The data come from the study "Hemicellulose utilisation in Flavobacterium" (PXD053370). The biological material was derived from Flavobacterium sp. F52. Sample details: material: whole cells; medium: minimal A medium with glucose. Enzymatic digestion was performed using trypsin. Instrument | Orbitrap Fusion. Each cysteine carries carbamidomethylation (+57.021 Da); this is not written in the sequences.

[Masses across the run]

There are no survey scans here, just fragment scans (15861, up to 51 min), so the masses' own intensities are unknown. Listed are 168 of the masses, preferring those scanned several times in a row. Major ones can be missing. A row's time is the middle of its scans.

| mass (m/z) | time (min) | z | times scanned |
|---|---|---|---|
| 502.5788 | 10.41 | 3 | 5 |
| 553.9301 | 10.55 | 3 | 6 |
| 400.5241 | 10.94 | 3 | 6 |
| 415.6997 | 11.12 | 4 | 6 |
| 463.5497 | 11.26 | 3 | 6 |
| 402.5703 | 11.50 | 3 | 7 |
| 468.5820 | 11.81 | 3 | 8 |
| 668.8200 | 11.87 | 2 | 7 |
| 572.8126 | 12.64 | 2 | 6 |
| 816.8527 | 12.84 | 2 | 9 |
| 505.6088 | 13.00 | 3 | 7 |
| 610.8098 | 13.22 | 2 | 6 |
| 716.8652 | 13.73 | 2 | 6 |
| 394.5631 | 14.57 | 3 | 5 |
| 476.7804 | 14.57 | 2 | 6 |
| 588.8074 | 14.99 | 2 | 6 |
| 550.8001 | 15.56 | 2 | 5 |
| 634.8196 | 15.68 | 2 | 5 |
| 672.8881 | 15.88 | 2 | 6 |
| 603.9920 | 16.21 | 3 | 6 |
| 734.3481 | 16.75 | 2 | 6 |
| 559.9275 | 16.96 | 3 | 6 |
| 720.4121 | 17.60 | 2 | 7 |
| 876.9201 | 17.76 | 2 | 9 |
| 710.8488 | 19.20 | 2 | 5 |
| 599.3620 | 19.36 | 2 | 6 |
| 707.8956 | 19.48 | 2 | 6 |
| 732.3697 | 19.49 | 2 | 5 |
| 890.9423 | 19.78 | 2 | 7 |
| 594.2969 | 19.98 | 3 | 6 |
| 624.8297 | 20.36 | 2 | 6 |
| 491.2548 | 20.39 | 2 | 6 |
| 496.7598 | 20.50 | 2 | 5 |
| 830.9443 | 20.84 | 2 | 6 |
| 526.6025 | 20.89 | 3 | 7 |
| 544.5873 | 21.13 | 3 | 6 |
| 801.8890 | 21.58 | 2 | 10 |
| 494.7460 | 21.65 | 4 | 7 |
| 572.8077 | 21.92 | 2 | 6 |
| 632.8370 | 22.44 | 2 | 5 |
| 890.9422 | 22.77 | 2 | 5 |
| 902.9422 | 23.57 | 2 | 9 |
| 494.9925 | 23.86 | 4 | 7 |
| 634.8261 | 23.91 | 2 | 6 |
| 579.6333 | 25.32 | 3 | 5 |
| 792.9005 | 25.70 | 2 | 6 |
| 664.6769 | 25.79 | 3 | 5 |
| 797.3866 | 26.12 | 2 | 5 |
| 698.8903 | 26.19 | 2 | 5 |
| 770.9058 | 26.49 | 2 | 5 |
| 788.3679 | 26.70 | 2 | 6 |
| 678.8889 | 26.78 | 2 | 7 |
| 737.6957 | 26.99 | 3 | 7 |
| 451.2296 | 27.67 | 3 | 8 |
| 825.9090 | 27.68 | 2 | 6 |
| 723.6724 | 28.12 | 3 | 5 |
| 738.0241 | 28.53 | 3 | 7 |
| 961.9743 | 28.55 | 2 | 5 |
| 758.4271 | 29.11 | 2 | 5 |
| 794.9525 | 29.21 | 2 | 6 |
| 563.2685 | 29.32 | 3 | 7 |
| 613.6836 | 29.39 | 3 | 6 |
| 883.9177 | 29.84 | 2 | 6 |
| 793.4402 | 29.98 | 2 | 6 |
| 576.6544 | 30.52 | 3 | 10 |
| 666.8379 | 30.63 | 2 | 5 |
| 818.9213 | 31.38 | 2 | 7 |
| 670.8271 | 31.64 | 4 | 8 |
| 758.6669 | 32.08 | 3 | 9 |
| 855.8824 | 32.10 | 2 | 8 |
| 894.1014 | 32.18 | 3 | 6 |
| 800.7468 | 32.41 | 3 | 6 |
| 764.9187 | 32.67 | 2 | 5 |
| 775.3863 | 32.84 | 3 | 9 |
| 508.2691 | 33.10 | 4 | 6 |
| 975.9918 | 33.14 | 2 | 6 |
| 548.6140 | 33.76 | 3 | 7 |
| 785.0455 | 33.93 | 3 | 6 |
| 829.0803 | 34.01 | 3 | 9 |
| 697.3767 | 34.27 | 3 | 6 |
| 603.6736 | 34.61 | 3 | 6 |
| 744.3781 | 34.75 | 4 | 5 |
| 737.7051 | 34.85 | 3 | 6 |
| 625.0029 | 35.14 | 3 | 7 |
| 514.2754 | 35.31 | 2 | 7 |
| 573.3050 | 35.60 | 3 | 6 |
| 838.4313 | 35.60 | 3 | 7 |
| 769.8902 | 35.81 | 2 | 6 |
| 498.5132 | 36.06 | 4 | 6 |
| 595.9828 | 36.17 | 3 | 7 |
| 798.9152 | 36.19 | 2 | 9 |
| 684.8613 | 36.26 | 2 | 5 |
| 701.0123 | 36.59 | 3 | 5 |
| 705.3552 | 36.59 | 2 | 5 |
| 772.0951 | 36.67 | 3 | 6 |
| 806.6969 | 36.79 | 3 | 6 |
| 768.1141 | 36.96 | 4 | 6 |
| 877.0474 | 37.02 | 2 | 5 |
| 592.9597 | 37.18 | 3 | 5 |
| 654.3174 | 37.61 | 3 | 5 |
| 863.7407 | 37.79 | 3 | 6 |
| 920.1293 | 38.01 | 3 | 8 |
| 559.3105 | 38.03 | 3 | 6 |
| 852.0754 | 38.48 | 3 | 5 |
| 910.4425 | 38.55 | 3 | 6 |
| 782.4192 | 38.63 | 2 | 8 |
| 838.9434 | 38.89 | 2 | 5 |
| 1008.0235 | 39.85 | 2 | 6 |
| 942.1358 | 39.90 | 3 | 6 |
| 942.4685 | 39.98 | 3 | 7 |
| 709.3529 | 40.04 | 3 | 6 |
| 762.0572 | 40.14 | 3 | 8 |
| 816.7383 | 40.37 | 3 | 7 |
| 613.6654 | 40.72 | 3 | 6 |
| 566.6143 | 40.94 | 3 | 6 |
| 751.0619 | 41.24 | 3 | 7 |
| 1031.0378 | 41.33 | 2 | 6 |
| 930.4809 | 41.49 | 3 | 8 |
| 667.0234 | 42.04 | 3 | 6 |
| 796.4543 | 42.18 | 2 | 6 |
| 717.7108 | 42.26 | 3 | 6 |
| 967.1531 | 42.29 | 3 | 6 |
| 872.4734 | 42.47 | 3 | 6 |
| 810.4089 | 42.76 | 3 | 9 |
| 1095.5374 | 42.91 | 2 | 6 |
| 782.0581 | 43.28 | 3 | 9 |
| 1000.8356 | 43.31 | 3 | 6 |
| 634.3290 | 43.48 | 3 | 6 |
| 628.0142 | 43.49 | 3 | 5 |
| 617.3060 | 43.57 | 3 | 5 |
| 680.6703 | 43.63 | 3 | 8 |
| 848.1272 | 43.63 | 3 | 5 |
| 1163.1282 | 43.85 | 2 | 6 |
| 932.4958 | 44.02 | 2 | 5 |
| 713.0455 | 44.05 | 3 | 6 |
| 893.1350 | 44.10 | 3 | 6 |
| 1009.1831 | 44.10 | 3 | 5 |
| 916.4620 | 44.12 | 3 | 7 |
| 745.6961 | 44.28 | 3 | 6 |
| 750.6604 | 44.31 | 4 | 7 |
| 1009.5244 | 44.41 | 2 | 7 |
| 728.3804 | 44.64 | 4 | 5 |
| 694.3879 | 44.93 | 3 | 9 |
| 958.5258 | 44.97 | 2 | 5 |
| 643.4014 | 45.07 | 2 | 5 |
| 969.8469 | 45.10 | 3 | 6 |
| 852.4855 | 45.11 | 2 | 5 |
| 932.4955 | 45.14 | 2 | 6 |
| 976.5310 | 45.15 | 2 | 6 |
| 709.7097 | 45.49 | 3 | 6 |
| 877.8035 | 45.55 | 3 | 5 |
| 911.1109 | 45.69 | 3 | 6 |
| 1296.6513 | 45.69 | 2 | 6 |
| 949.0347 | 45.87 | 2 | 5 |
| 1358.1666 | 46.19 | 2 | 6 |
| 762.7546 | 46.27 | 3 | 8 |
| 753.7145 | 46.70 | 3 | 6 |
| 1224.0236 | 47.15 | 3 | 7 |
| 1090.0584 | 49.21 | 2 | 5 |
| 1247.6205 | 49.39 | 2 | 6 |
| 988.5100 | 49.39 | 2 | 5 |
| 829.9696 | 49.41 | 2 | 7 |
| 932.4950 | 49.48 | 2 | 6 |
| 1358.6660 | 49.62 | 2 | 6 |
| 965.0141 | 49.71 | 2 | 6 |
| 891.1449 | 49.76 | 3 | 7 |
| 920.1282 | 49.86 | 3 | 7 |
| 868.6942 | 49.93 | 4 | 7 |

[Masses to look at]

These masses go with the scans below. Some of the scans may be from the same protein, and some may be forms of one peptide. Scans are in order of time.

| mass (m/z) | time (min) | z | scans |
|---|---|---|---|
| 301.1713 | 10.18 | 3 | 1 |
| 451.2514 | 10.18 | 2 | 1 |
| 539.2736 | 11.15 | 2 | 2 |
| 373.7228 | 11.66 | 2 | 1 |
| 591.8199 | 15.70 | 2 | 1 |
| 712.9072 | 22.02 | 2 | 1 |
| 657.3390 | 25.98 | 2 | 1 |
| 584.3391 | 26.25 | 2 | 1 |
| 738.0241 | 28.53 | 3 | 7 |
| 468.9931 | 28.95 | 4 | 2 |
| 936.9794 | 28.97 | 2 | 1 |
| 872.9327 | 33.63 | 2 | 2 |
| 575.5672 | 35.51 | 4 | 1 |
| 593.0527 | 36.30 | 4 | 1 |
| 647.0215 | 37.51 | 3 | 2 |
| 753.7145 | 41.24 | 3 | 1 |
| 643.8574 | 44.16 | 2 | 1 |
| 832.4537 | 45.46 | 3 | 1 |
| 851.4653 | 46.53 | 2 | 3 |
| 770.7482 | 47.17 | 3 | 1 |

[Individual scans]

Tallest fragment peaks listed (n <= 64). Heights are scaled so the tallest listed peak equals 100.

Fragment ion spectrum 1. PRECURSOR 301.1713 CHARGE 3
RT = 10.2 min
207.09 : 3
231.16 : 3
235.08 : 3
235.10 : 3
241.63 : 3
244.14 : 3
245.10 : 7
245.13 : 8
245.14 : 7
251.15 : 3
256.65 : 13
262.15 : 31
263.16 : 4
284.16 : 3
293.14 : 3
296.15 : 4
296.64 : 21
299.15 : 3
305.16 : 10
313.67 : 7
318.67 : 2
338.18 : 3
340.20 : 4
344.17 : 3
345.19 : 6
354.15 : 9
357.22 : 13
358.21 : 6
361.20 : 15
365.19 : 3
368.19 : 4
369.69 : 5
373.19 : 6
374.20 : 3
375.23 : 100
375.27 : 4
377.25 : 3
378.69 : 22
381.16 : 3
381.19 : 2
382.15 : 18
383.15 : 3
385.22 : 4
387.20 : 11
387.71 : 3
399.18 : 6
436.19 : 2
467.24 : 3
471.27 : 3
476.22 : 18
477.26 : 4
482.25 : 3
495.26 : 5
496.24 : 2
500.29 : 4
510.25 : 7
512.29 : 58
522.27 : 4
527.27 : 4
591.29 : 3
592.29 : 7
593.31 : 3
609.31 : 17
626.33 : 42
Match: KFNHLSR (prob. 99%)
What each peak is: y2 at 262.15, y3 at 375.23, y4 at 512.29, y4(2+) at 256.65, y5 at 626.33, y5(2+) at 313.67, y6(2+) at 387.20, b4 at 527.27, y2-H2O at 244.14, y3-H2O at 357.22, y3-NH3 at 358.21, y4-NH3 at 495.26, y5-NH3 at 609.31, y5-NH3(2+) at 305.16, y6-NH3(2+) at 378.69, b3-NH3 at 373.19, b4-NH3 at 510.25, internal HL at 251.15, internal NHL at 365.19, internal FNH at 399.18

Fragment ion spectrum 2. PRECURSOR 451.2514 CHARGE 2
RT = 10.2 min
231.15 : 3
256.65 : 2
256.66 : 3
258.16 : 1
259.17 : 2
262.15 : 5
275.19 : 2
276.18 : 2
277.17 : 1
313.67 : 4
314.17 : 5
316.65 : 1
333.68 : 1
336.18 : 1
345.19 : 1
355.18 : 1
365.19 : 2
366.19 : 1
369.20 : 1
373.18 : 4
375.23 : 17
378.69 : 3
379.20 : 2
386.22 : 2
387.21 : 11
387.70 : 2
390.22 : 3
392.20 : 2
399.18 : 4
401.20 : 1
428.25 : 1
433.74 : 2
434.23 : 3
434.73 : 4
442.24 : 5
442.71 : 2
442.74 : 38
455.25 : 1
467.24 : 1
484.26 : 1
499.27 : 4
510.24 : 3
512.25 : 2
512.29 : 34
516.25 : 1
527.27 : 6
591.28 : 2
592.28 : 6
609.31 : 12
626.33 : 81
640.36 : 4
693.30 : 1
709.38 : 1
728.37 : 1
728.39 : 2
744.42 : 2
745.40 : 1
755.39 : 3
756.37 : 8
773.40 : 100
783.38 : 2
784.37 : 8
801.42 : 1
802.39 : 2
Same neutral mass as scan 1, at another charge and at about the same time. Recurring here: that scan's b4, y2, y3, y4, y4(2+), y5, y5(2+) and y6(2+).
Match: KFNHLSR (prob. 99%)
What each peak is: y2 at 262.15, y3 at 375.23, y4 at 512.29, y4(2+) at 256.65, y5 at 626.33, y5(2+) at 313.67, y6 at 773.40, y6(2+) at 387.21, b3 at 390.22, b4 at 527.27, b5 at 640.36, y5-NH3 at 609.31, y6-H2O at 755.39, y6-NH3 at 756.37, y6-NH3(2+) at 378.69, b2-H2O at 258.16, b3-NH3 at 373.18, b4-NH3 at 510.24, b6-H2O at 709.38, p-H2O(2+) at 442.24, p-NH3(2+) at 442.74, internal NHL at 365.19, internal FNH at 399.18

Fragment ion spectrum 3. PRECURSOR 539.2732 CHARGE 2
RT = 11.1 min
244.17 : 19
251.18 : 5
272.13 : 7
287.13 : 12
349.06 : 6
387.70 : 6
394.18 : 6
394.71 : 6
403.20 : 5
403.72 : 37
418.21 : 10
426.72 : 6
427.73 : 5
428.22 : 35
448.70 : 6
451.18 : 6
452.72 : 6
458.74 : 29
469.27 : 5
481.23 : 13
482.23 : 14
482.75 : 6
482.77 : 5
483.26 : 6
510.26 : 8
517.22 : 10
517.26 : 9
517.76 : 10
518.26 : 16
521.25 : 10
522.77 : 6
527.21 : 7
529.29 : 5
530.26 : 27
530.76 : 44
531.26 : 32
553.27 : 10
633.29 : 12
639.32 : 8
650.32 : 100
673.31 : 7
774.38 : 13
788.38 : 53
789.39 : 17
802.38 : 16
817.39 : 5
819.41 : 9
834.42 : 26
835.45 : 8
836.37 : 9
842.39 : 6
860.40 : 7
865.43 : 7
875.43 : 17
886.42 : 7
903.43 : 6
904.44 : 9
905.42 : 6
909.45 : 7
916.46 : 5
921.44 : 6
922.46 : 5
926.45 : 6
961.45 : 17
Match: VGDRPGGYTR (prob. 99%)
What each peak is: y5 at 553.27, y6 at 650.32, y7(2+) at 403.72, y8 at 921.44, b4 at 428.22, b7 at 639.32, b8 at 802.38, b9 at 903.43, y6-NH3 at 633.29, y7-NH3 at 789.39, y7-H2O(2+) at 394.71, y8-NH3 at 904.44, y8-NH3(2+) at 452.72, y9-NH3 at 961.45, y9-NH3(2+) at 481.23, a8 at 774.38, a9 at 875.43, p-H2O(2+) at 530.26, p-NH3(2+) at 530.76

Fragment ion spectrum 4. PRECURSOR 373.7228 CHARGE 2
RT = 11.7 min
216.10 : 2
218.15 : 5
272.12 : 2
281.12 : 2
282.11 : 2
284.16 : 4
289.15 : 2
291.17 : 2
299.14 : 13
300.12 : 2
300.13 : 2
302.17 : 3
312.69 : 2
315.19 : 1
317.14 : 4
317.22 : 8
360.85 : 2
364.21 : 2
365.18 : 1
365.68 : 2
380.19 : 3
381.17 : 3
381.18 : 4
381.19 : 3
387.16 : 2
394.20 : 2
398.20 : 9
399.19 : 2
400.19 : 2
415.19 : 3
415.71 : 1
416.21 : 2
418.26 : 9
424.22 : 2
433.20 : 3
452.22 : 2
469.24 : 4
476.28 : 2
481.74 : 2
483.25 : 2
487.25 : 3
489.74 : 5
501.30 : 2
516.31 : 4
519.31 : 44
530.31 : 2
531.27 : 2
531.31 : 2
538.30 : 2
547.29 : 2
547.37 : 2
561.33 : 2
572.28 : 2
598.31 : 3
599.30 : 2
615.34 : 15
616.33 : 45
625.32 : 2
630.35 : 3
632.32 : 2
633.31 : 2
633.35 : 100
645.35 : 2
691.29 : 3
Match: INTTVAK (prob. 98%)
What each peak is: y2 at 218.15, y3 at 317.22, y4 at 418.26, y5 at 519.31, y6 at 633.35, y5-H2O at 501.30, y6-H2O at 615.34, y6-NH3 at 616.33, internal NTT-H2O at 299.14, internal TTV at 302.17, internal NTT at 317.14, internal NTTV at 416.21

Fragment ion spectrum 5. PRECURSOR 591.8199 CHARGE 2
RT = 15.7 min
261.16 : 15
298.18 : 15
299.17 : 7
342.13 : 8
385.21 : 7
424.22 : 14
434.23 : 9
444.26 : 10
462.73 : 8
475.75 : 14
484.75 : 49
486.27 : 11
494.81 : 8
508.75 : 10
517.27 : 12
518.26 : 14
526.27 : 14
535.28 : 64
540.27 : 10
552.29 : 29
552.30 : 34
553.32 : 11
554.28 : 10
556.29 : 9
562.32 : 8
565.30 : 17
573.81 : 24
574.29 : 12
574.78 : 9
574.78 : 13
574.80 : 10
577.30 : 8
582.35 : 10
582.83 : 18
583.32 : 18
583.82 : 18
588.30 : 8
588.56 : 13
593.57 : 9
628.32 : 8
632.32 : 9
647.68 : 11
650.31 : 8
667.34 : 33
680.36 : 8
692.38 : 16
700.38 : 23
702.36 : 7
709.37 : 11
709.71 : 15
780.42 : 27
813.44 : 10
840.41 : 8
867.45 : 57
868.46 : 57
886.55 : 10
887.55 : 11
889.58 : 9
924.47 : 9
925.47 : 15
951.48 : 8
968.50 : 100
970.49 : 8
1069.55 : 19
Match: LTTSLDKYNK (prob. 99%)
What each peak is: y2 at 261.16, y3 at 424.22, y4 at 552.30, y5 at 667.34, y6 at 780.42, y7 at 867.45, y7(2+) at 434.23, y8 at 968.50, y8(2+) at 484.75, y9 at 1069.55, y9(2+) at 535.28, y5-NH3 at 650.31, y8-NH3 at 951.48, y8-H2O(2+) at 475.75, y9-H2O(2+) at 526.27, b3-H2O at 298.18, b4-H2O at 385.21, y7 iso1 at 868.46

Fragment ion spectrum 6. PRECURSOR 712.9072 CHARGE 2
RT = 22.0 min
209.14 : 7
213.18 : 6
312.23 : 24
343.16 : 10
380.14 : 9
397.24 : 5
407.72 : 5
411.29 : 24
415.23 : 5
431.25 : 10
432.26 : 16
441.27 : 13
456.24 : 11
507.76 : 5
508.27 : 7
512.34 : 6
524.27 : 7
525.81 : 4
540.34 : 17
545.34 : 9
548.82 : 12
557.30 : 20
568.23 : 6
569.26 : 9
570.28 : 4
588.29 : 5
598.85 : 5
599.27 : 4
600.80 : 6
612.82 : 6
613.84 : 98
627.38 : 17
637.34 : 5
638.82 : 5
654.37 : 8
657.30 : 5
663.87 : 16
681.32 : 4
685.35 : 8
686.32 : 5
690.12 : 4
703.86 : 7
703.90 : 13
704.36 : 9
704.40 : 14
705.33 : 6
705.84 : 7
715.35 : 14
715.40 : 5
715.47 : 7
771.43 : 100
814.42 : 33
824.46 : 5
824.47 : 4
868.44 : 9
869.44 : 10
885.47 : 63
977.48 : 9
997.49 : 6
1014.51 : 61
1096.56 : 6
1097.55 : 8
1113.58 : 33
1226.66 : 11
Match: VVIVENPELREK (prob. 99%)
What each peak is: y3 at 432.26, y4 at 545.34, y6 at 771.43, y7 at 885.47, y8 at 1014.51, y8(2+) at 507.76, y9 at 1113.58, y9(2+) at 557.30, y10 at 1226.66, y10(2+) at 613.84, b3 at 312.23, b4 at 411.29, b5 at 540.34, y3-NH3 at 415.23, y7-NH3 at 868.44, y8-NH3 at 997.49, y9-NH3 at 1096.56, y11-H2O(2+) at 654.37, b6-NH3 at 637.34, a5 at 512.34, p-H2O(2+) at 703.90, p-NH3(2+) at 704.40, internal VEN at 343.16, internal VIVE at 441.27, internal IVEN at 456.24, y7-NH3 iso1 at 869.44

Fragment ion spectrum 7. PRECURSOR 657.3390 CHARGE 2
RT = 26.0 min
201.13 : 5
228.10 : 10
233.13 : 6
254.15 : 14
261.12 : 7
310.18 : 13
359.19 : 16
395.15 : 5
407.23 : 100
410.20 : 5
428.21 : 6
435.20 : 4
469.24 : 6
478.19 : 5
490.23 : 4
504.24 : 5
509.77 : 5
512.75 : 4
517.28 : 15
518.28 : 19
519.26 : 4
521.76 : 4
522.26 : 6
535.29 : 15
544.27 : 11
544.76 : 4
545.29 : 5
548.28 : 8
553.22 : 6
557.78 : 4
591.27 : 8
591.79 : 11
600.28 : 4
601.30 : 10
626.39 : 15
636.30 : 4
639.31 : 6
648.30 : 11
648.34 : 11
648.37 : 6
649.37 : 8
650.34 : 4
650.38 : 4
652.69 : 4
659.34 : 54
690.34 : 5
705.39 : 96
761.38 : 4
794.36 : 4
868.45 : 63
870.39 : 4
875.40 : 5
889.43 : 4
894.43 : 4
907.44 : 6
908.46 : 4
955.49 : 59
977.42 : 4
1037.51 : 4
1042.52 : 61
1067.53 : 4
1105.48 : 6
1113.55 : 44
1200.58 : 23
Match: LSASSYGLQPYK (prob. 99%)
What each peak is: y2 at 310.18, y3 at 407.23, y4 at 535.29, y5 at 648.37, y6 at 705.39, y7 at 868.45, y8 at 955.49, y9 at 1042.52, y9(2+) at 521.76, y10 at 1113.55, y11 at 1200.58, b4 at 359.19, b9 at 907.44, y4-H2O at 517.28, y8-H2O(2+) at 469.24, y9-H2O(2+) at 512.75, y10-H2O(2+) at 548.28, y11-H2O(2+) at 591.79, b3-H2O at 254.15, b5-H2O at 428.21, b6-H2O at 591.27, b7-H2O at 648.30, b8-H2O at 761.38, b9-H2O at 889.43, p-H2O(2+) at 648.34, internal PY-CO at 233.13, internal PY at 261.12, internal SSYG at 395.15

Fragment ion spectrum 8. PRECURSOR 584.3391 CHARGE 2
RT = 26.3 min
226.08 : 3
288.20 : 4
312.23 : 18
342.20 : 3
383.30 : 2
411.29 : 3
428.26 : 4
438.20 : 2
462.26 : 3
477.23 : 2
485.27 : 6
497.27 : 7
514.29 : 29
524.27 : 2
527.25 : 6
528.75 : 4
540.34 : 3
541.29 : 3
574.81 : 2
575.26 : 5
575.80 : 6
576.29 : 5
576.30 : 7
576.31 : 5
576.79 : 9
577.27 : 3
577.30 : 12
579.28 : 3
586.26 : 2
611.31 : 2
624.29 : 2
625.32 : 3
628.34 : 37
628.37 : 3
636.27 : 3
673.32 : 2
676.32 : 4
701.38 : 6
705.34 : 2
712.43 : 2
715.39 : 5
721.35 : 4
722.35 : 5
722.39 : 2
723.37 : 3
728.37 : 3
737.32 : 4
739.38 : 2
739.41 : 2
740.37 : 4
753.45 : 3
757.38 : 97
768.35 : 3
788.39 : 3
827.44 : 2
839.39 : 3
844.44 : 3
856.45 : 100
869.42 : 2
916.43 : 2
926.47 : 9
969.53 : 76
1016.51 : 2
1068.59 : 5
Relative to scan 6, the neutral mass is about 257.14 Da lighter. The peaks in common include scan 6's b3, b4 and b5. Shifted by that mass: that scan's y4 to 288.20 (y2 here), y6 to 514.29 (y4 here), y7 to 628.34 (y5 here), y8 to 757.38 (y6 here), y9 to 856.45 (y7 here).
Match: VVIVENPELR (prob. 99%)
What each peak is: y2 at 288.20, y4 at 514.29, y5 at 628.34, y6 at 757.38, y7 at 856.45, y8 at 969.53, y8(2+) at 485.27, y9 at 1068.59, b3 at 312.23, b4 at 411.29, b5 at 540.34, y4-NH3 at 497.27, y5-NH3 at 611.31, y6-H2O at 739.38, a4 at 383.30, internal IVE at 342.20

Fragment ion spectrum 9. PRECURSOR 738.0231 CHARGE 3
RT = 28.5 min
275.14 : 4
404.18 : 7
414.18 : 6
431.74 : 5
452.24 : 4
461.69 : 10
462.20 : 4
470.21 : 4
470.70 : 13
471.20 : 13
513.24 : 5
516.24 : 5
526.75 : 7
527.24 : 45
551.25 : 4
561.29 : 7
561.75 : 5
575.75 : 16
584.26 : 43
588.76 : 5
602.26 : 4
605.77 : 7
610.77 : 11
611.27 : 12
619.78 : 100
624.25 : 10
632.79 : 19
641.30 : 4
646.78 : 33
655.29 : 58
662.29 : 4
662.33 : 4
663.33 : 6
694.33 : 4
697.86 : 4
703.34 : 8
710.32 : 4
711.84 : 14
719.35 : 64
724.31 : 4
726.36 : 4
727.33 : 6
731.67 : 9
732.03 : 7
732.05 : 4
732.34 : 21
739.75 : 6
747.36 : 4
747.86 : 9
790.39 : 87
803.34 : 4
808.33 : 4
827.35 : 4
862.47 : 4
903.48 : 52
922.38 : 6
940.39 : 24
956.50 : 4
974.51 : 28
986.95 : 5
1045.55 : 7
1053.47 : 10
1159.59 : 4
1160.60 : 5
Match: unassigned
Several fragments fit a peptide of similar m/z: HHNAYTTNLNAAIAGTDLEGK, 3+, precursor 737.69. Ions: y5 at 561.29, y6 at 662.33, y7 at 719.35, y8 at 790.39, y9 at 903.48, y10 at 974.51, y11 at 1045.55, y12 at 1159.59

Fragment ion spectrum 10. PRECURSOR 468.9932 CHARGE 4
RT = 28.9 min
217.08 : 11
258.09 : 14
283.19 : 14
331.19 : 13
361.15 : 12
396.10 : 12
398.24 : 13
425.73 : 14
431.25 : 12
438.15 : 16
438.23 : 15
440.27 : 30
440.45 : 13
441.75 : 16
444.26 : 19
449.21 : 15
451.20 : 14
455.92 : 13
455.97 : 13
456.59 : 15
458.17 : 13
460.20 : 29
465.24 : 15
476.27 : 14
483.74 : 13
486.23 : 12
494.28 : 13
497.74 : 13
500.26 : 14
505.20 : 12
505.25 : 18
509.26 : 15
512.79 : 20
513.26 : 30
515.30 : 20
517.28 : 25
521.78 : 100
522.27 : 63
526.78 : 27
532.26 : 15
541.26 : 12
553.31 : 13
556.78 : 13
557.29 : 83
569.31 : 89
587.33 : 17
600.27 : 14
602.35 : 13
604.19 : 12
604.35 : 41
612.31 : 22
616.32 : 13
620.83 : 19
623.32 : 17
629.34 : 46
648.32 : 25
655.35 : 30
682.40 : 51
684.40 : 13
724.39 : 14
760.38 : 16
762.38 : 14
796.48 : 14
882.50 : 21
Match: KAMLANMACSLIEHKR (prob. 99%)
What each peak is: y3 at 440.27, y4 at 569.31, y5 at 682.40, y6(2+) at 398.24, y7 at 882.50, y7(2+) at 441.75, y8(2+) at 521.78, y9(2+) at 557.29, b4 at 444.26, b5 at 515.30, b6 at 629.34, b7 at 760.38, y8-NH3(2+) at 513.26, b6-NH3 at 612.31, internal CSL at 361.15

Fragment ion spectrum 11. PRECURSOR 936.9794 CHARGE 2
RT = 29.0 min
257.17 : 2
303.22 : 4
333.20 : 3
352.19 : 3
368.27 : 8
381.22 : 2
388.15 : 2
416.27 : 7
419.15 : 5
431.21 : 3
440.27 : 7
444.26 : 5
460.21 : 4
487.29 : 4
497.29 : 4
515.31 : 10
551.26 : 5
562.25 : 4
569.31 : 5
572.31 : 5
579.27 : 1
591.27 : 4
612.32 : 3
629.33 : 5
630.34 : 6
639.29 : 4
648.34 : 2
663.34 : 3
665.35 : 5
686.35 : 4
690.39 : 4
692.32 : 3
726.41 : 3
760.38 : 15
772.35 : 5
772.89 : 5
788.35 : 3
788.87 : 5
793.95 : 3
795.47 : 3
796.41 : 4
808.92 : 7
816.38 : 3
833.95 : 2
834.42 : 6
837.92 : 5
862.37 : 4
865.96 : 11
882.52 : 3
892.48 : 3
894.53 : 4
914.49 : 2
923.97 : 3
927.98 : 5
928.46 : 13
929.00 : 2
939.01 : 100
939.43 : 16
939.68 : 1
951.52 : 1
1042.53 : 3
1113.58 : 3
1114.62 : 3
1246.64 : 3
Same neutral mass as scan 10, at another charge and at about the same time. Shared peaks include scan 10's b4, b5, b6, b7, y3, y4 and y7.
Match: KAMLANMACSLIEHKR (prob. 99%)
What each peak is: y3 at 440.27, y4 at 569.31, y6 at 795.47, y7 at 882.52, y8 at 1042.53, y9 at 1113.58, b4 at 444.26, b5 at 515.31, b6 at 629.33, b7 at 760.38, b5-H2O at 497.29, b6-NH3 at 612.32, p-H2O(2+) at 927.98, p-NH3(2+) at 928.46

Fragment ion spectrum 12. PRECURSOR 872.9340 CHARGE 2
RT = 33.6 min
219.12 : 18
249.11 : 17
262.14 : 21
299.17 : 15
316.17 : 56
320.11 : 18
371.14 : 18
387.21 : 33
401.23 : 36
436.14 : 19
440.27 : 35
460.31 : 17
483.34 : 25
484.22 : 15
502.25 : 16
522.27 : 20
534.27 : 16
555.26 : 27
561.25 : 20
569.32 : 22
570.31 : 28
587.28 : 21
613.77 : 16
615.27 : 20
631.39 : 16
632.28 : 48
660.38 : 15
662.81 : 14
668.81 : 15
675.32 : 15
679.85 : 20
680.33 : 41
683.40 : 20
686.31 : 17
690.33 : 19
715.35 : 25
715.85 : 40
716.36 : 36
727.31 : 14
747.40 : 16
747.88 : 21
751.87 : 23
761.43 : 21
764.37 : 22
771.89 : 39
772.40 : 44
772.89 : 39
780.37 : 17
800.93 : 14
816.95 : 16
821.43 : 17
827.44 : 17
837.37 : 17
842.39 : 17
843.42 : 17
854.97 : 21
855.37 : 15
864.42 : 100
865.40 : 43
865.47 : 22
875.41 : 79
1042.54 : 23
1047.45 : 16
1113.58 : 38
Relative to scan 10, the neutral mass is about 128.09 Da lighter. Recurring here: scan 10's y3 and y4. Shifted by that mass: that scan's b4 to 316.17 (b3 here), b5 to 387.21 (b4 here), b7 to 632.28 (b6 here).
Match: AMLANMACSLIEHKR (prob. 99%)
What each peak is: y3 at 440.27, y4 at 569.32, y8 at 1042.54, y9 at 1113.58, y11(2+) at 679.85, y12(2+) at 715.35, y13(2+) at 771.89, b3 at 316.17, b4 at 387.21, b6 at 632.28, y7-NH3 at 865.47, b5-NH3 at 484.22, b6-NH3 at 615.27, b7-NH3 at 686.31, p-NH3(2+) at 864.42, y12(2+) iso1 at 715.85

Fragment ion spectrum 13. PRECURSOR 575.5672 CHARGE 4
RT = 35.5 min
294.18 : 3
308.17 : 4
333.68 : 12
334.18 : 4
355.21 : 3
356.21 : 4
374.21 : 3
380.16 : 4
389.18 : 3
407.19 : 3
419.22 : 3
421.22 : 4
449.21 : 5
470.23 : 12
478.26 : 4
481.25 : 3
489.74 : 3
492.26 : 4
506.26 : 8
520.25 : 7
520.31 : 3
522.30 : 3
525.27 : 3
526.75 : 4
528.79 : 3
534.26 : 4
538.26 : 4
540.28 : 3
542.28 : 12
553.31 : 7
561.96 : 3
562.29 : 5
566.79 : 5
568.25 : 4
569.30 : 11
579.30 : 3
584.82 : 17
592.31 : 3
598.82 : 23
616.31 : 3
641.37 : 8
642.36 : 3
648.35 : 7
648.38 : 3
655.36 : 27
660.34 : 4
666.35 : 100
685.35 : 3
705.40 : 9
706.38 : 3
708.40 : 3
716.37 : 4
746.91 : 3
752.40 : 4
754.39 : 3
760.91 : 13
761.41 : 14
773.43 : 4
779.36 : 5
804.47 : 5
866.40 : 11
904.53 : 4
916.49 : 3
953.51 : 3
Match: DKYVVNLGHGILPNIPVDHAK (prob. 99%)
What each peak is: y3 at 355.21, y4 at 470.23, y5 at 569.30, y6 at 666.35, y6(2+) at 333.68, b3 at 407.19, b4 at 506.26, b10(2+) at 542.28, b11(2+) at 598.82, b12(2+) at 655.36, b14(2+) at 760.91, y6-H2O at 648.35, b3-H2O at 389.18, b14-NH3(2+) at 752.40, a4 at 478.26, internal LGH at 308.17, internal PVDH at 449.21, internal PVDHA at 520.25, b14(2+) iso1 at 761.41

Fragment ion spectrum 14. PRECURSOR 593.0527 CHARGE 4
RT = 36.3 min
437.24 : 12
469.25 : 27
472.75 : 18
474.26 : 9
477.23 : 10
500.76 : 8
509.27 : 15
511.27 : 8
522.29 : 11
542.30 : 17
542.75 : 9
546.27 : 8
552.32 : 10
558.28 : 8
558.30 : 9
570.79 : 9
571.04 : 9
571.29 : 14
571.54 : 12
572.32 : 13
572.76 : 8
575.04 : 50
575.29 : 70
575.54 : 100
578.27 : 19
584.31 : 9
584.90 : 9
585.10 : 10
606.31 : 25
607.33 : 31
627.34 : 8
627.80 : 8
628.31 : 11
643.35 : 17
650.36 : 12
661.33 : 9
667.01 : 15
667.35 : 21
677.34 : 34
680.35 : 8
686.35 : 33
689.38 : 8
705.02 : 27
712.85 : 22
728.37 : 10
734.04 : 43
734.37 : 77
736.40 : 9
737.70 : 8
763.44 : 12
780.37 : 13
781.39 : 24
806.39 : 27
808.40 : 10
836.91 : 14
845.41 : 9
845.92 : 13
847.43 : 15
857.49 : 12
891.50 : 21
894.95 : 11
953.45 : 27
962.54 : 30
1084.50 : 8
Match: unknown
Several fragments fit a peptide of similar m/z: APSGGPLVQHAVVAMFEAHHQGK, 4+, precursor 592.80. Ions: y4 at 469.25, y5 at 606.31, y7 at 806.39, y8 at 953.45, y9 at 1084.50

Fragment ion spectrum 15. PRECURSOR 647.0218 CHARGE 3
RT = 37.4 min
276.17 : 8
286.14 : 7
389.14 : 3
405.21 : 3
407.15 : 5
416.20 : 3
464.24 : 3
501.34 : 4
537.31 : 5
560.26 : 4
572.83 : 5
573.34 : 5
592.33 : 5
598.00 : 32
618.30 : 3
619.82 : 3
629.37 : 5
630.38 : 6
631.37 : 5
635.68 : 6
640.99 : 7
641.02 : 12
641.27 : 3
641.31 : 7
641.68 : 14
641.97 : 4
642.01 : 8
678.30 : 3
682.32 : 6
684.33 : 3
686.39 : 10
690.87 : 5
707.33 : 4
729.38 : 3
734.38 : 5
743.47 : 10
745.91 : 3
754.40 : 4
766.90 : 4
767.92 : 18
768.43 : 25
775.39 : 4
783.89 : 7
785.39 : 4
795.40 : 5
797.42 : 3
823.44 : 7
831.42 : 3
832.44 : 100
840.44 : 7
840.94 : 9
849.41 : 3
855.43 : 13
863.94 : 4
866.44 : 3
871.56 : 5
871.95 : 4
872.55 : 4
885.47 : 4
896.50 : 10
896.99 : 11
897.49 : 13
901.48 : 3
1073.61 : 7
Match: FKEYNLASDKLEQLLK (prob. 99%)
What each peak is: y4 at 501.34, y5 at 630.38, y6 at 743.47, y7 at 871.56, y9 at 1073.61, y9(2+) at 537.31, y10(2+) at 572.83, y11(2+) at 629.37, y12(2+) at 686.39, y13(2+) at 767.92, y14(2+) at 832.44, y15(2+) at 896.50, y15(3+) at 598.00, b2 at 276.17, b3 at 405.21, b5 at 682.32, b6 at 795.40, b7 at 866.44, b13(2+) at 783.89, b14(2+) at 840.44, b15(2+) at 896.99, y14-H2O(2+) at 823.44, b7-NH3 at 849.41, b13-NH3(2+) at 775.39, b14-H2O(2+) at 831.42, p-H2O(3+) at 641.02, internal EYN at 407.15, y10(2+) iso1 at 573.34, y13(2+) iso1 at 768.43, b14(2+) iso1 at 840.94, b15(2+) iso1 at 897.49

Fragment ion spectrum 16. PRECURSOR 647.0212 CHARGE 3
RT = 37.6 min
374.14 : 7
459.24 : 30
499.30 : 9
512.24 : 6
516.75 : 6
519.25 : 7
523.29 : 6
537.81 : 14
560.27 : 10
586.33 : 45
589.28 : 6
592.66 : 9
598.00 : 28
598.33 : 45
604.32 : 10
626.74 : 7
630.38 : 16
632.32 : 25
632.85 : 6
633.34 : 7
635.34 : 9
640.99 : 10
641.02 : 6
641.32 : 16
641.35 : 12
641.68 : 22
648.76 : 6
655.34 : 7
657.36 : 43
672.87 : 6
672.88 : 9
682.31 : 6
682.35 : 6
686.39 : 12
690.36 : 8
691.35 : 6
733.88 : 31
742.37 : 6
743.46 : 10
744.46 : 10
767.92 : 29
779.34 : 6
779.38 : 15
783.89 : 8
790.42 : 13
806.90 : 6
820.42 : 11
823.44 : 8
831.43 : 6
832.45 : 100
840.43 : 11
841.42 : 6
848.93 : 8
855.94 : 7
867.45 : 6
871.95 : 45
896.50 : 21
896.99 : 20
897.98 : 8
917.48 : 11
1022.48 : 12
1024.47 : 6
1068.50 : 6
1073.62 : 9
The same precursor as scan 15 and at about the same time. Shared peaks include that scan's y5, y6, y9, y12(2+), y13(2+), y14(2+), y15(2+) and y15(3+).
Match: FKEYNLASDKLEQLLK (prob. 99%)
What each peak is: y5 at 630.38, y6 at 743.46, y9 at 1073.62, y12(2+) at 686.39, y13(2+) at 767.92, y14(2+) at 832.45, y15(2+) at 896.50, y15(3+) at 598.00, b5 at 682.31, b9 at 1068.50, b11(2+) at 655.34, b13(2+) at 783.89, b14(2+) at 840.43, y14-H2O(2+) at 823.44, b14-H2O(2+) at 831.43, p-H2O(3+) at 641.02, p-NH3(3+) at 641.35, y15(3+) iso1 at 598.33, p-NH3(3+) iso1 at 641.68

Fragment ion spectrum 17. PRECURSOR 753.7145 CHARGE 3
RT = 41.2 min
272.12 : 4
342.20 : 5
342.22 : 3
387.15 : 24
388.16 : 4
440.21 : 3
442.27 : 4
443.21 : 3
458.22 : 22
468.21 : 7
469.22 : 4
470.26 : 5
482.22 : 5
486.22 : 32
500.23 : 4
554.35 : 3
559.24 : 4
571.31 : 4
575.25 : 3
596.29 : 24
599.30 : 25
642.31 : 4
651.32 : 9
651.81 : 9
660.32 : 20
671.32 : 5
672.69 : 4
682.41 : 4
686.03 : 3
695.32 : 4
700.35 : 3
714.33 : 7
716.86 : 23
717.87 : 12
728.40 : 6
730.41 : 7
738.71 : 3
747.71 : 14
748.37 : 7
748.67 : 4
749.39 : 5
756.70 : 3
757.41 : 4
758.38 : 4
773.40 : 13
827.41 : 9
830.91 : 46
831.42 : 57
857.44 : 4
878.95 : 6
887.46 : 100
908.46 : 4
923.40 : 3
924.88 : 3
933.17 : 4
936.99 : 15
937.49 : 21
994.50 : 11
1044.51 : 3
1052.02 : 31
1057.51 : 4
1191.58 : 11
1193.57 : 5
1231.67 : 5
Match: GVDDVIDILQPDAFYKDAHK (prob. 99%)
What each peak is: y7 at 908.46, y10 at 1191.58, y10(2+) at 596.29, y11(2+) at 660.32, y12(2+) at 716.86, y13(2+) at 773.40, y14(2+) at 830.91, y15(2+) at 887.46, y16(2+) at 936.99, y17(2+) at 994.50, y18(2+) at 1052.02, b3 at 272.12, b4 at 387.15, b5 at 486.22, b6 at 599.30, b7 at 714.33, b8 at 827.41, y11-NH3(2+) at 651.81, y15-NH3(2+) at 878.95, b5-H2O at 468.21, a5 at 458.22, a6 at 571.31, p-H2O(3+) at 747.71, internal IDI at 342.20, internal DDVI at 443.21, internal DILQ at 470.26, y14(2+) iso1 at 831.42, y16(2+) iso1 at 937.49

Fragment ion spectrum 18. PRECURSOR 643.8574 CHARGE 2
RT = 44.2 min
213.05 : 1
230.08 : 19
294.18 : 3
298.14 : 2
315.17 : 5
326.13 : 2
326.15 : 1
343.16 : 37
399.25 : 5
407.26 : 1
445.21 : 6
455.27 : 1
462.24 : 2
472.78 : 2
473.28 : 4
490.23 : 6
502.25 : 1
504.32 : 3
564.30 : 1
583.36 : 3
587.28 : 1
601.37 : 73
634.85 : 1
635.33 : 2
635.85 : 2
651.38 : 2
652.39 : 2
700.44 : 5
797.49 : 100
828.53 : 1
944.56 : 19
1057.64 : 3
Match: DNLFPVPPLFK (prob. 99%)
What each peak is: y2 at 294.18, y3 at 407.26, y4 at 504.32, y5 at 601.37, y6 at 700.44, y7 at 797.49, y7(2+) at 399.25, y8 at 944.56, y8(2+) at 472.78, y9 at 1057.64, b2 at 230.08, b3 at 343.16, b4 at 490.23, b5 at 587.28, b3-NH3 at 326.13, a3 at 315.17, p-H2O(2+) at 634.85, internal PVPPLF at 651.38

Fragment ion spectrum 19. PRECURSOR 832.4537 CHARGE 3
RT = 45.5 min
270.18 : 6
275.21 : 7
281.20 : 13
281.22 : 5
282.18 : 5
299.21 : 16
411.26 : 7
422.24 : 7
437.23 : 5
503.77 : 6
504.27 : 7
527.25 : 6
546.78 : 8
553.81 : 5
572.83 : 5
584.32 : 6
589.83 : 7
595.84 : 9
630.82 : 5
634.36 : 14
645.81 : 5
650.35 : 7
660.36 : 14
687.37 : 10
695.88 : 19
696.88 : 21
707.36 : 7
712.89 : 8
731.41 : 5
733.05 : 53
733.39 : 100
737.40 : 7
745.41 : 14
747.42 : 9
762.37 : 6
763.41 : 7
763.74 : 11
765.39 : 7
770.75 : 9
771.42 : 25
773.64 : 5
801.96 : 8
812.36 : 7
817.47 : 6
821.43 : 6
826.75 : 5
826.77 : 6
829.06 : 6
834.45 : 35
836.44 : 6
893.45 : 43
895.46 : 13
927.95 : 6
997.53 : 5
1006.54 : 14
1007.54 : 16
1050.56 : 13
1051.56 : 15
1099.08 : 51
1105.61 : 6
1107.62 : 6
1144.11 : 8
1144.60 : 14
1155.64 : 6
Match: GKLPPQVIDLEEAVLGAMMIDKK (prob. 50%); or GKLPPQVLDLEEAVLGAMMIDKK (prob. 50%)
These differ only by I and L, which have the same mass.
What each peak is, assuming the first: y2 at 275.21, y5 at 634.36, y6 at 765.39, y7 at 836.44, y8 at 893.45, y9 at 1006.54, y9(2+) at 503.77, y10 at 1105.61, y19(2+) at 1050.56, y20(2+) at 1099.08, y20(3+) at 733.05, y21(2+) at 1155.64, y21(3+) at 770.75, b3 at 299.21, b11(2+) at 595.84, b12(2+) at 660.36, b13(2+) at 695.88, b14(2+) at 745.41, b15(2+) at 801.96, b3-H2O at 281.20, b3-NH3 at 282.18, b13-NH3(2+) at 687.37, p-NH3(3+) at 826.77, internal VLG at 270.18, internal PPQV at 422.24, internal PPQVID at 650.35, y20(3+) iso1 at 733.39, y9 iso1 at 1007.54

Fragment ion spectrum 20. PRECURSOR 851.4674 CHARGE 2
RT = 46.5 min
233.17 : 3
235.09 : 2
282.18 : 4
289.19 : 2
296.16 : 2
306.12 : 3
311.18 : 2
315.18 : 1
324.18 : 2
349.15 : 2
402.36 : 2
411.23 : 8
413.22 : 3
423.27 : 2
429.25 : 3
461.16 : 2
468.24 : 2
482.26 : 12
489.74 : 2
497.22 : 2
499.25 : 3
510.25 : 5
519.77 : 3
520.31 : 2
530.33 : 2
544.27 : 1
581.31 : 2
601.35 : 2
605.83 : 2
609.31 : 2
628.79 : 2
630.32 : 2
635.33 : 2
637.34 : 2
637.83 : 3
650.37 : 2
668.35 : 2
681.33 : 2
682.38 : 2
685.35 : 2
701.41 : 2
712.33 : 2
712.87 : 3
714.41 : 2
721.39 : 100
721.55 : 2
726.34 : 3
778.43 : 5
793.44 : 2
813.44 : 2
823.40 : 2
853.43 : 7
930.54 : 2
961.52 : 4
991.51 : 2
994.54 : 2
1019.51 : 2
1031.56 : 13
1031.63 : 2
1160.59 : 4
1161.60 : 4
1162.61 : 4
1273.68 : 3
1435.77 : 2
Match: FIPALEAFNYILYK (prob. 65%); or FIPAIEAFNYILYK (prob. 20%)
These differ only by I and L, which have the same mass.
What each peak is, assuming the first: y6 at 813.44, y8 at 1031.56, y9 at 1160.59, y10 at 1273.68, y10(2+) at 637.34, y12(2+) at 721.39, b4 at 429.25, y5-NH3 at 682.38, y12-NH3(2+) at 712.87, internal IPA at 282.18, internal PALEA at 482.26, y9 iso1 at 1161.60

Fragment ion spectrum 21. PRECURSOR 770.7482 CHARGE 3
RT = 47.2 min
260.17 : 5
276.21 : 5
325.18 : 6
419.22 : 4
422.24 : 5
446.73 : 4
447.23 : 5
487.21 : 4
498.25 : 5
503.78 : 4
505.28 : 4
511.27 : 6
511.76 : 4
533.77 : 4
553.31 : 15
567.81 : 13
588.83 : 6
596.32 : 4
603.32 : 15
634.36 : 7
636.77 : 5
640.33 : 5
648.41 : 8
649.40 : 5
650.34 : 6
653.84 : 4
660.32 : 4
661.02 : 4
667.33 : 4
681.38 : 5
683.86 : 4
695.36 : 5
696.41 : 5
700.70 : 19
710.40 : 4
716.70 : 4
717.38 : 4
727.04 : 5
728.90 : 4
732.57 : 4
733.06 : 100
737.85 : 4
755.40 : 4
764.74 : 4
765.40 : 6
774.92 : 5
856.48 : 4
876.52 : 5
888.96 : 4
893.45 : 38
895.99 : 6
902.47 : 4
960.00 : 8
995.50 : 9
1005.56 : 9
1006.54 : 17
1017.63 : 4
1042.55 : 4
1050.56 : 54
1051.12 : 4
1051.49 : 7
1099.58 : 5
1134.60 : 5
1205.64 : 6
Match: LPPQVIDLEEAVLGAMMIDKK (prob. 50%); or LPPQVLDLEEAVLGAMMIDKK (prob. 50%)
These differ only by I and L, which have the same mass.
What each peak is, assuming the first: y5 at 634.36, y6 at 765.40, y8 at 893.45, y8(2+) at 447.23, y9 at 1006.54, y10(2+) at 553.31, y11(2+) at 588.83, y19(2+) at 1050.56, y19(3+) at 700.70, y20(3+) at 733.06, b6 at 648.41, b8 at 876.52, b9 at 1005.56, b10 at 1134.60, b11 at 1205.64, b4-NH3 at 419.22, p-H2O(3+) at 764.74, internal PPQV at 422.24

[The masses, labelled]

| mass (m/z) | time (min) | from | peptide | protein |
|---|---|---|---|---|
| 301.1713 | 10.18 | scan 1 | KFNHLSR | rplQ |
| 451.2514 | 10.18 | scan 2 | KFNHLSR | rplQ |
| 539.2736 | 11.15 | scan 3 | VGDRPGGYTR | rplQ |
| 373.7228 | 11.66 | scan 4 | INTTVAK | rplQ |
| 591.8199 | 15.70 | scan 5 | LTTSLDKYNK | Protein involved in gliding motility SprE (A0AAC9CZ62) |
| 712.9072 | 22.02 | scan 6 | VVIVENPELREK | yfkO |
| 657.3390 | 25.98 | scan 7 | LSASSYGLQPYK | yfkO |
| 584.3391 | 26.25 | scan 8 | VVIVENPELR | yfkO |
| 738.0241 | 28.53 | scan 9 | no label | - |
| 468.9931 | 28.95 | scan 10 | KAMLANMACSLIEHKR | rplQ |
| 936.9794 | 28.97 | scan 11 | KAMLANMACSLIEHKR | rplQ |
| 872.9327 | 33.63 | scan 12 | AMLANMACSLIEHKR | rplQ |
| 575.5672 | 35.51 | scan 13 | DKYVVNLGHGILPNIPVDHAK | - |
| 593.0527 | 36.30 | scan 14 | no label | - |
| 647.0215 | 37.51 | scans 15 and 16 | FKEYNLASDKLEQLLK | Protein involved in gliding motility SprE (A0AAC9CZ62) |
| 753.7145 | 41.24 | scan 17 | GVDDVIDILQPDAFYKDAHK | Replicative DNA helicase (A0A444VVP9) |
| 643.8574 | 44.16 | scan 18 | DNLFPVPPLFK | purM |
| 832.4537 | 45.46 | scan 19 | GKLPPQVIDLEEAVLGAMMIDKK (I or L uncertain) | Replicative DNA helicase (A0A444VVP9) |
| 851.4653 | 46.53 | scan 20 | FIPALEAFNYILYK (I or L uncertain) | Protein involved in gliding motility SprE (A0AAC9CZ62) |
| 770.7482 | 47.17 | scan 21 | LPPQVIDLEEAVLGAMMIDKK (I or L uncertain) | Replicative DNA helicase (A0A444VVP9) |

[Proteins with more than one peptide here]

- Scans 1, 2, 3, 4, 10, 11 and 12: 5 peptides of Large ribosomal subunit protein bL17 (rplQ, A0A1G5J9F7, Flavobacterium anhuiense). These scans cover residues 6-12, 18-40 and 87-96 of its 163 residues.
- Scans 5, 15, 16 and 20: 3 peptides of Protein involved in gliding motility SprE (BB050_01558, A0AAC9CZ62, Flavobacterium anhuiense). These scans cover residues 135-148, 594-609 and 800-809 of its 870 residues.
- Scans 6, 7 and 8: 3 peptides of NAD(P)H nitroreductase YfkO (yfkO, A0AAC9GIN0, Flavobacterium anhuiense). These scans cover residues 37-60 of its 210 residues.
- Scans 17, 19 and 21: 3 peptides of Replicative DNA helicase (NU08_3304, A0A444VVP9, Flavobacterium anhuiense). These scans cover residues 23-65 of its 514 residues.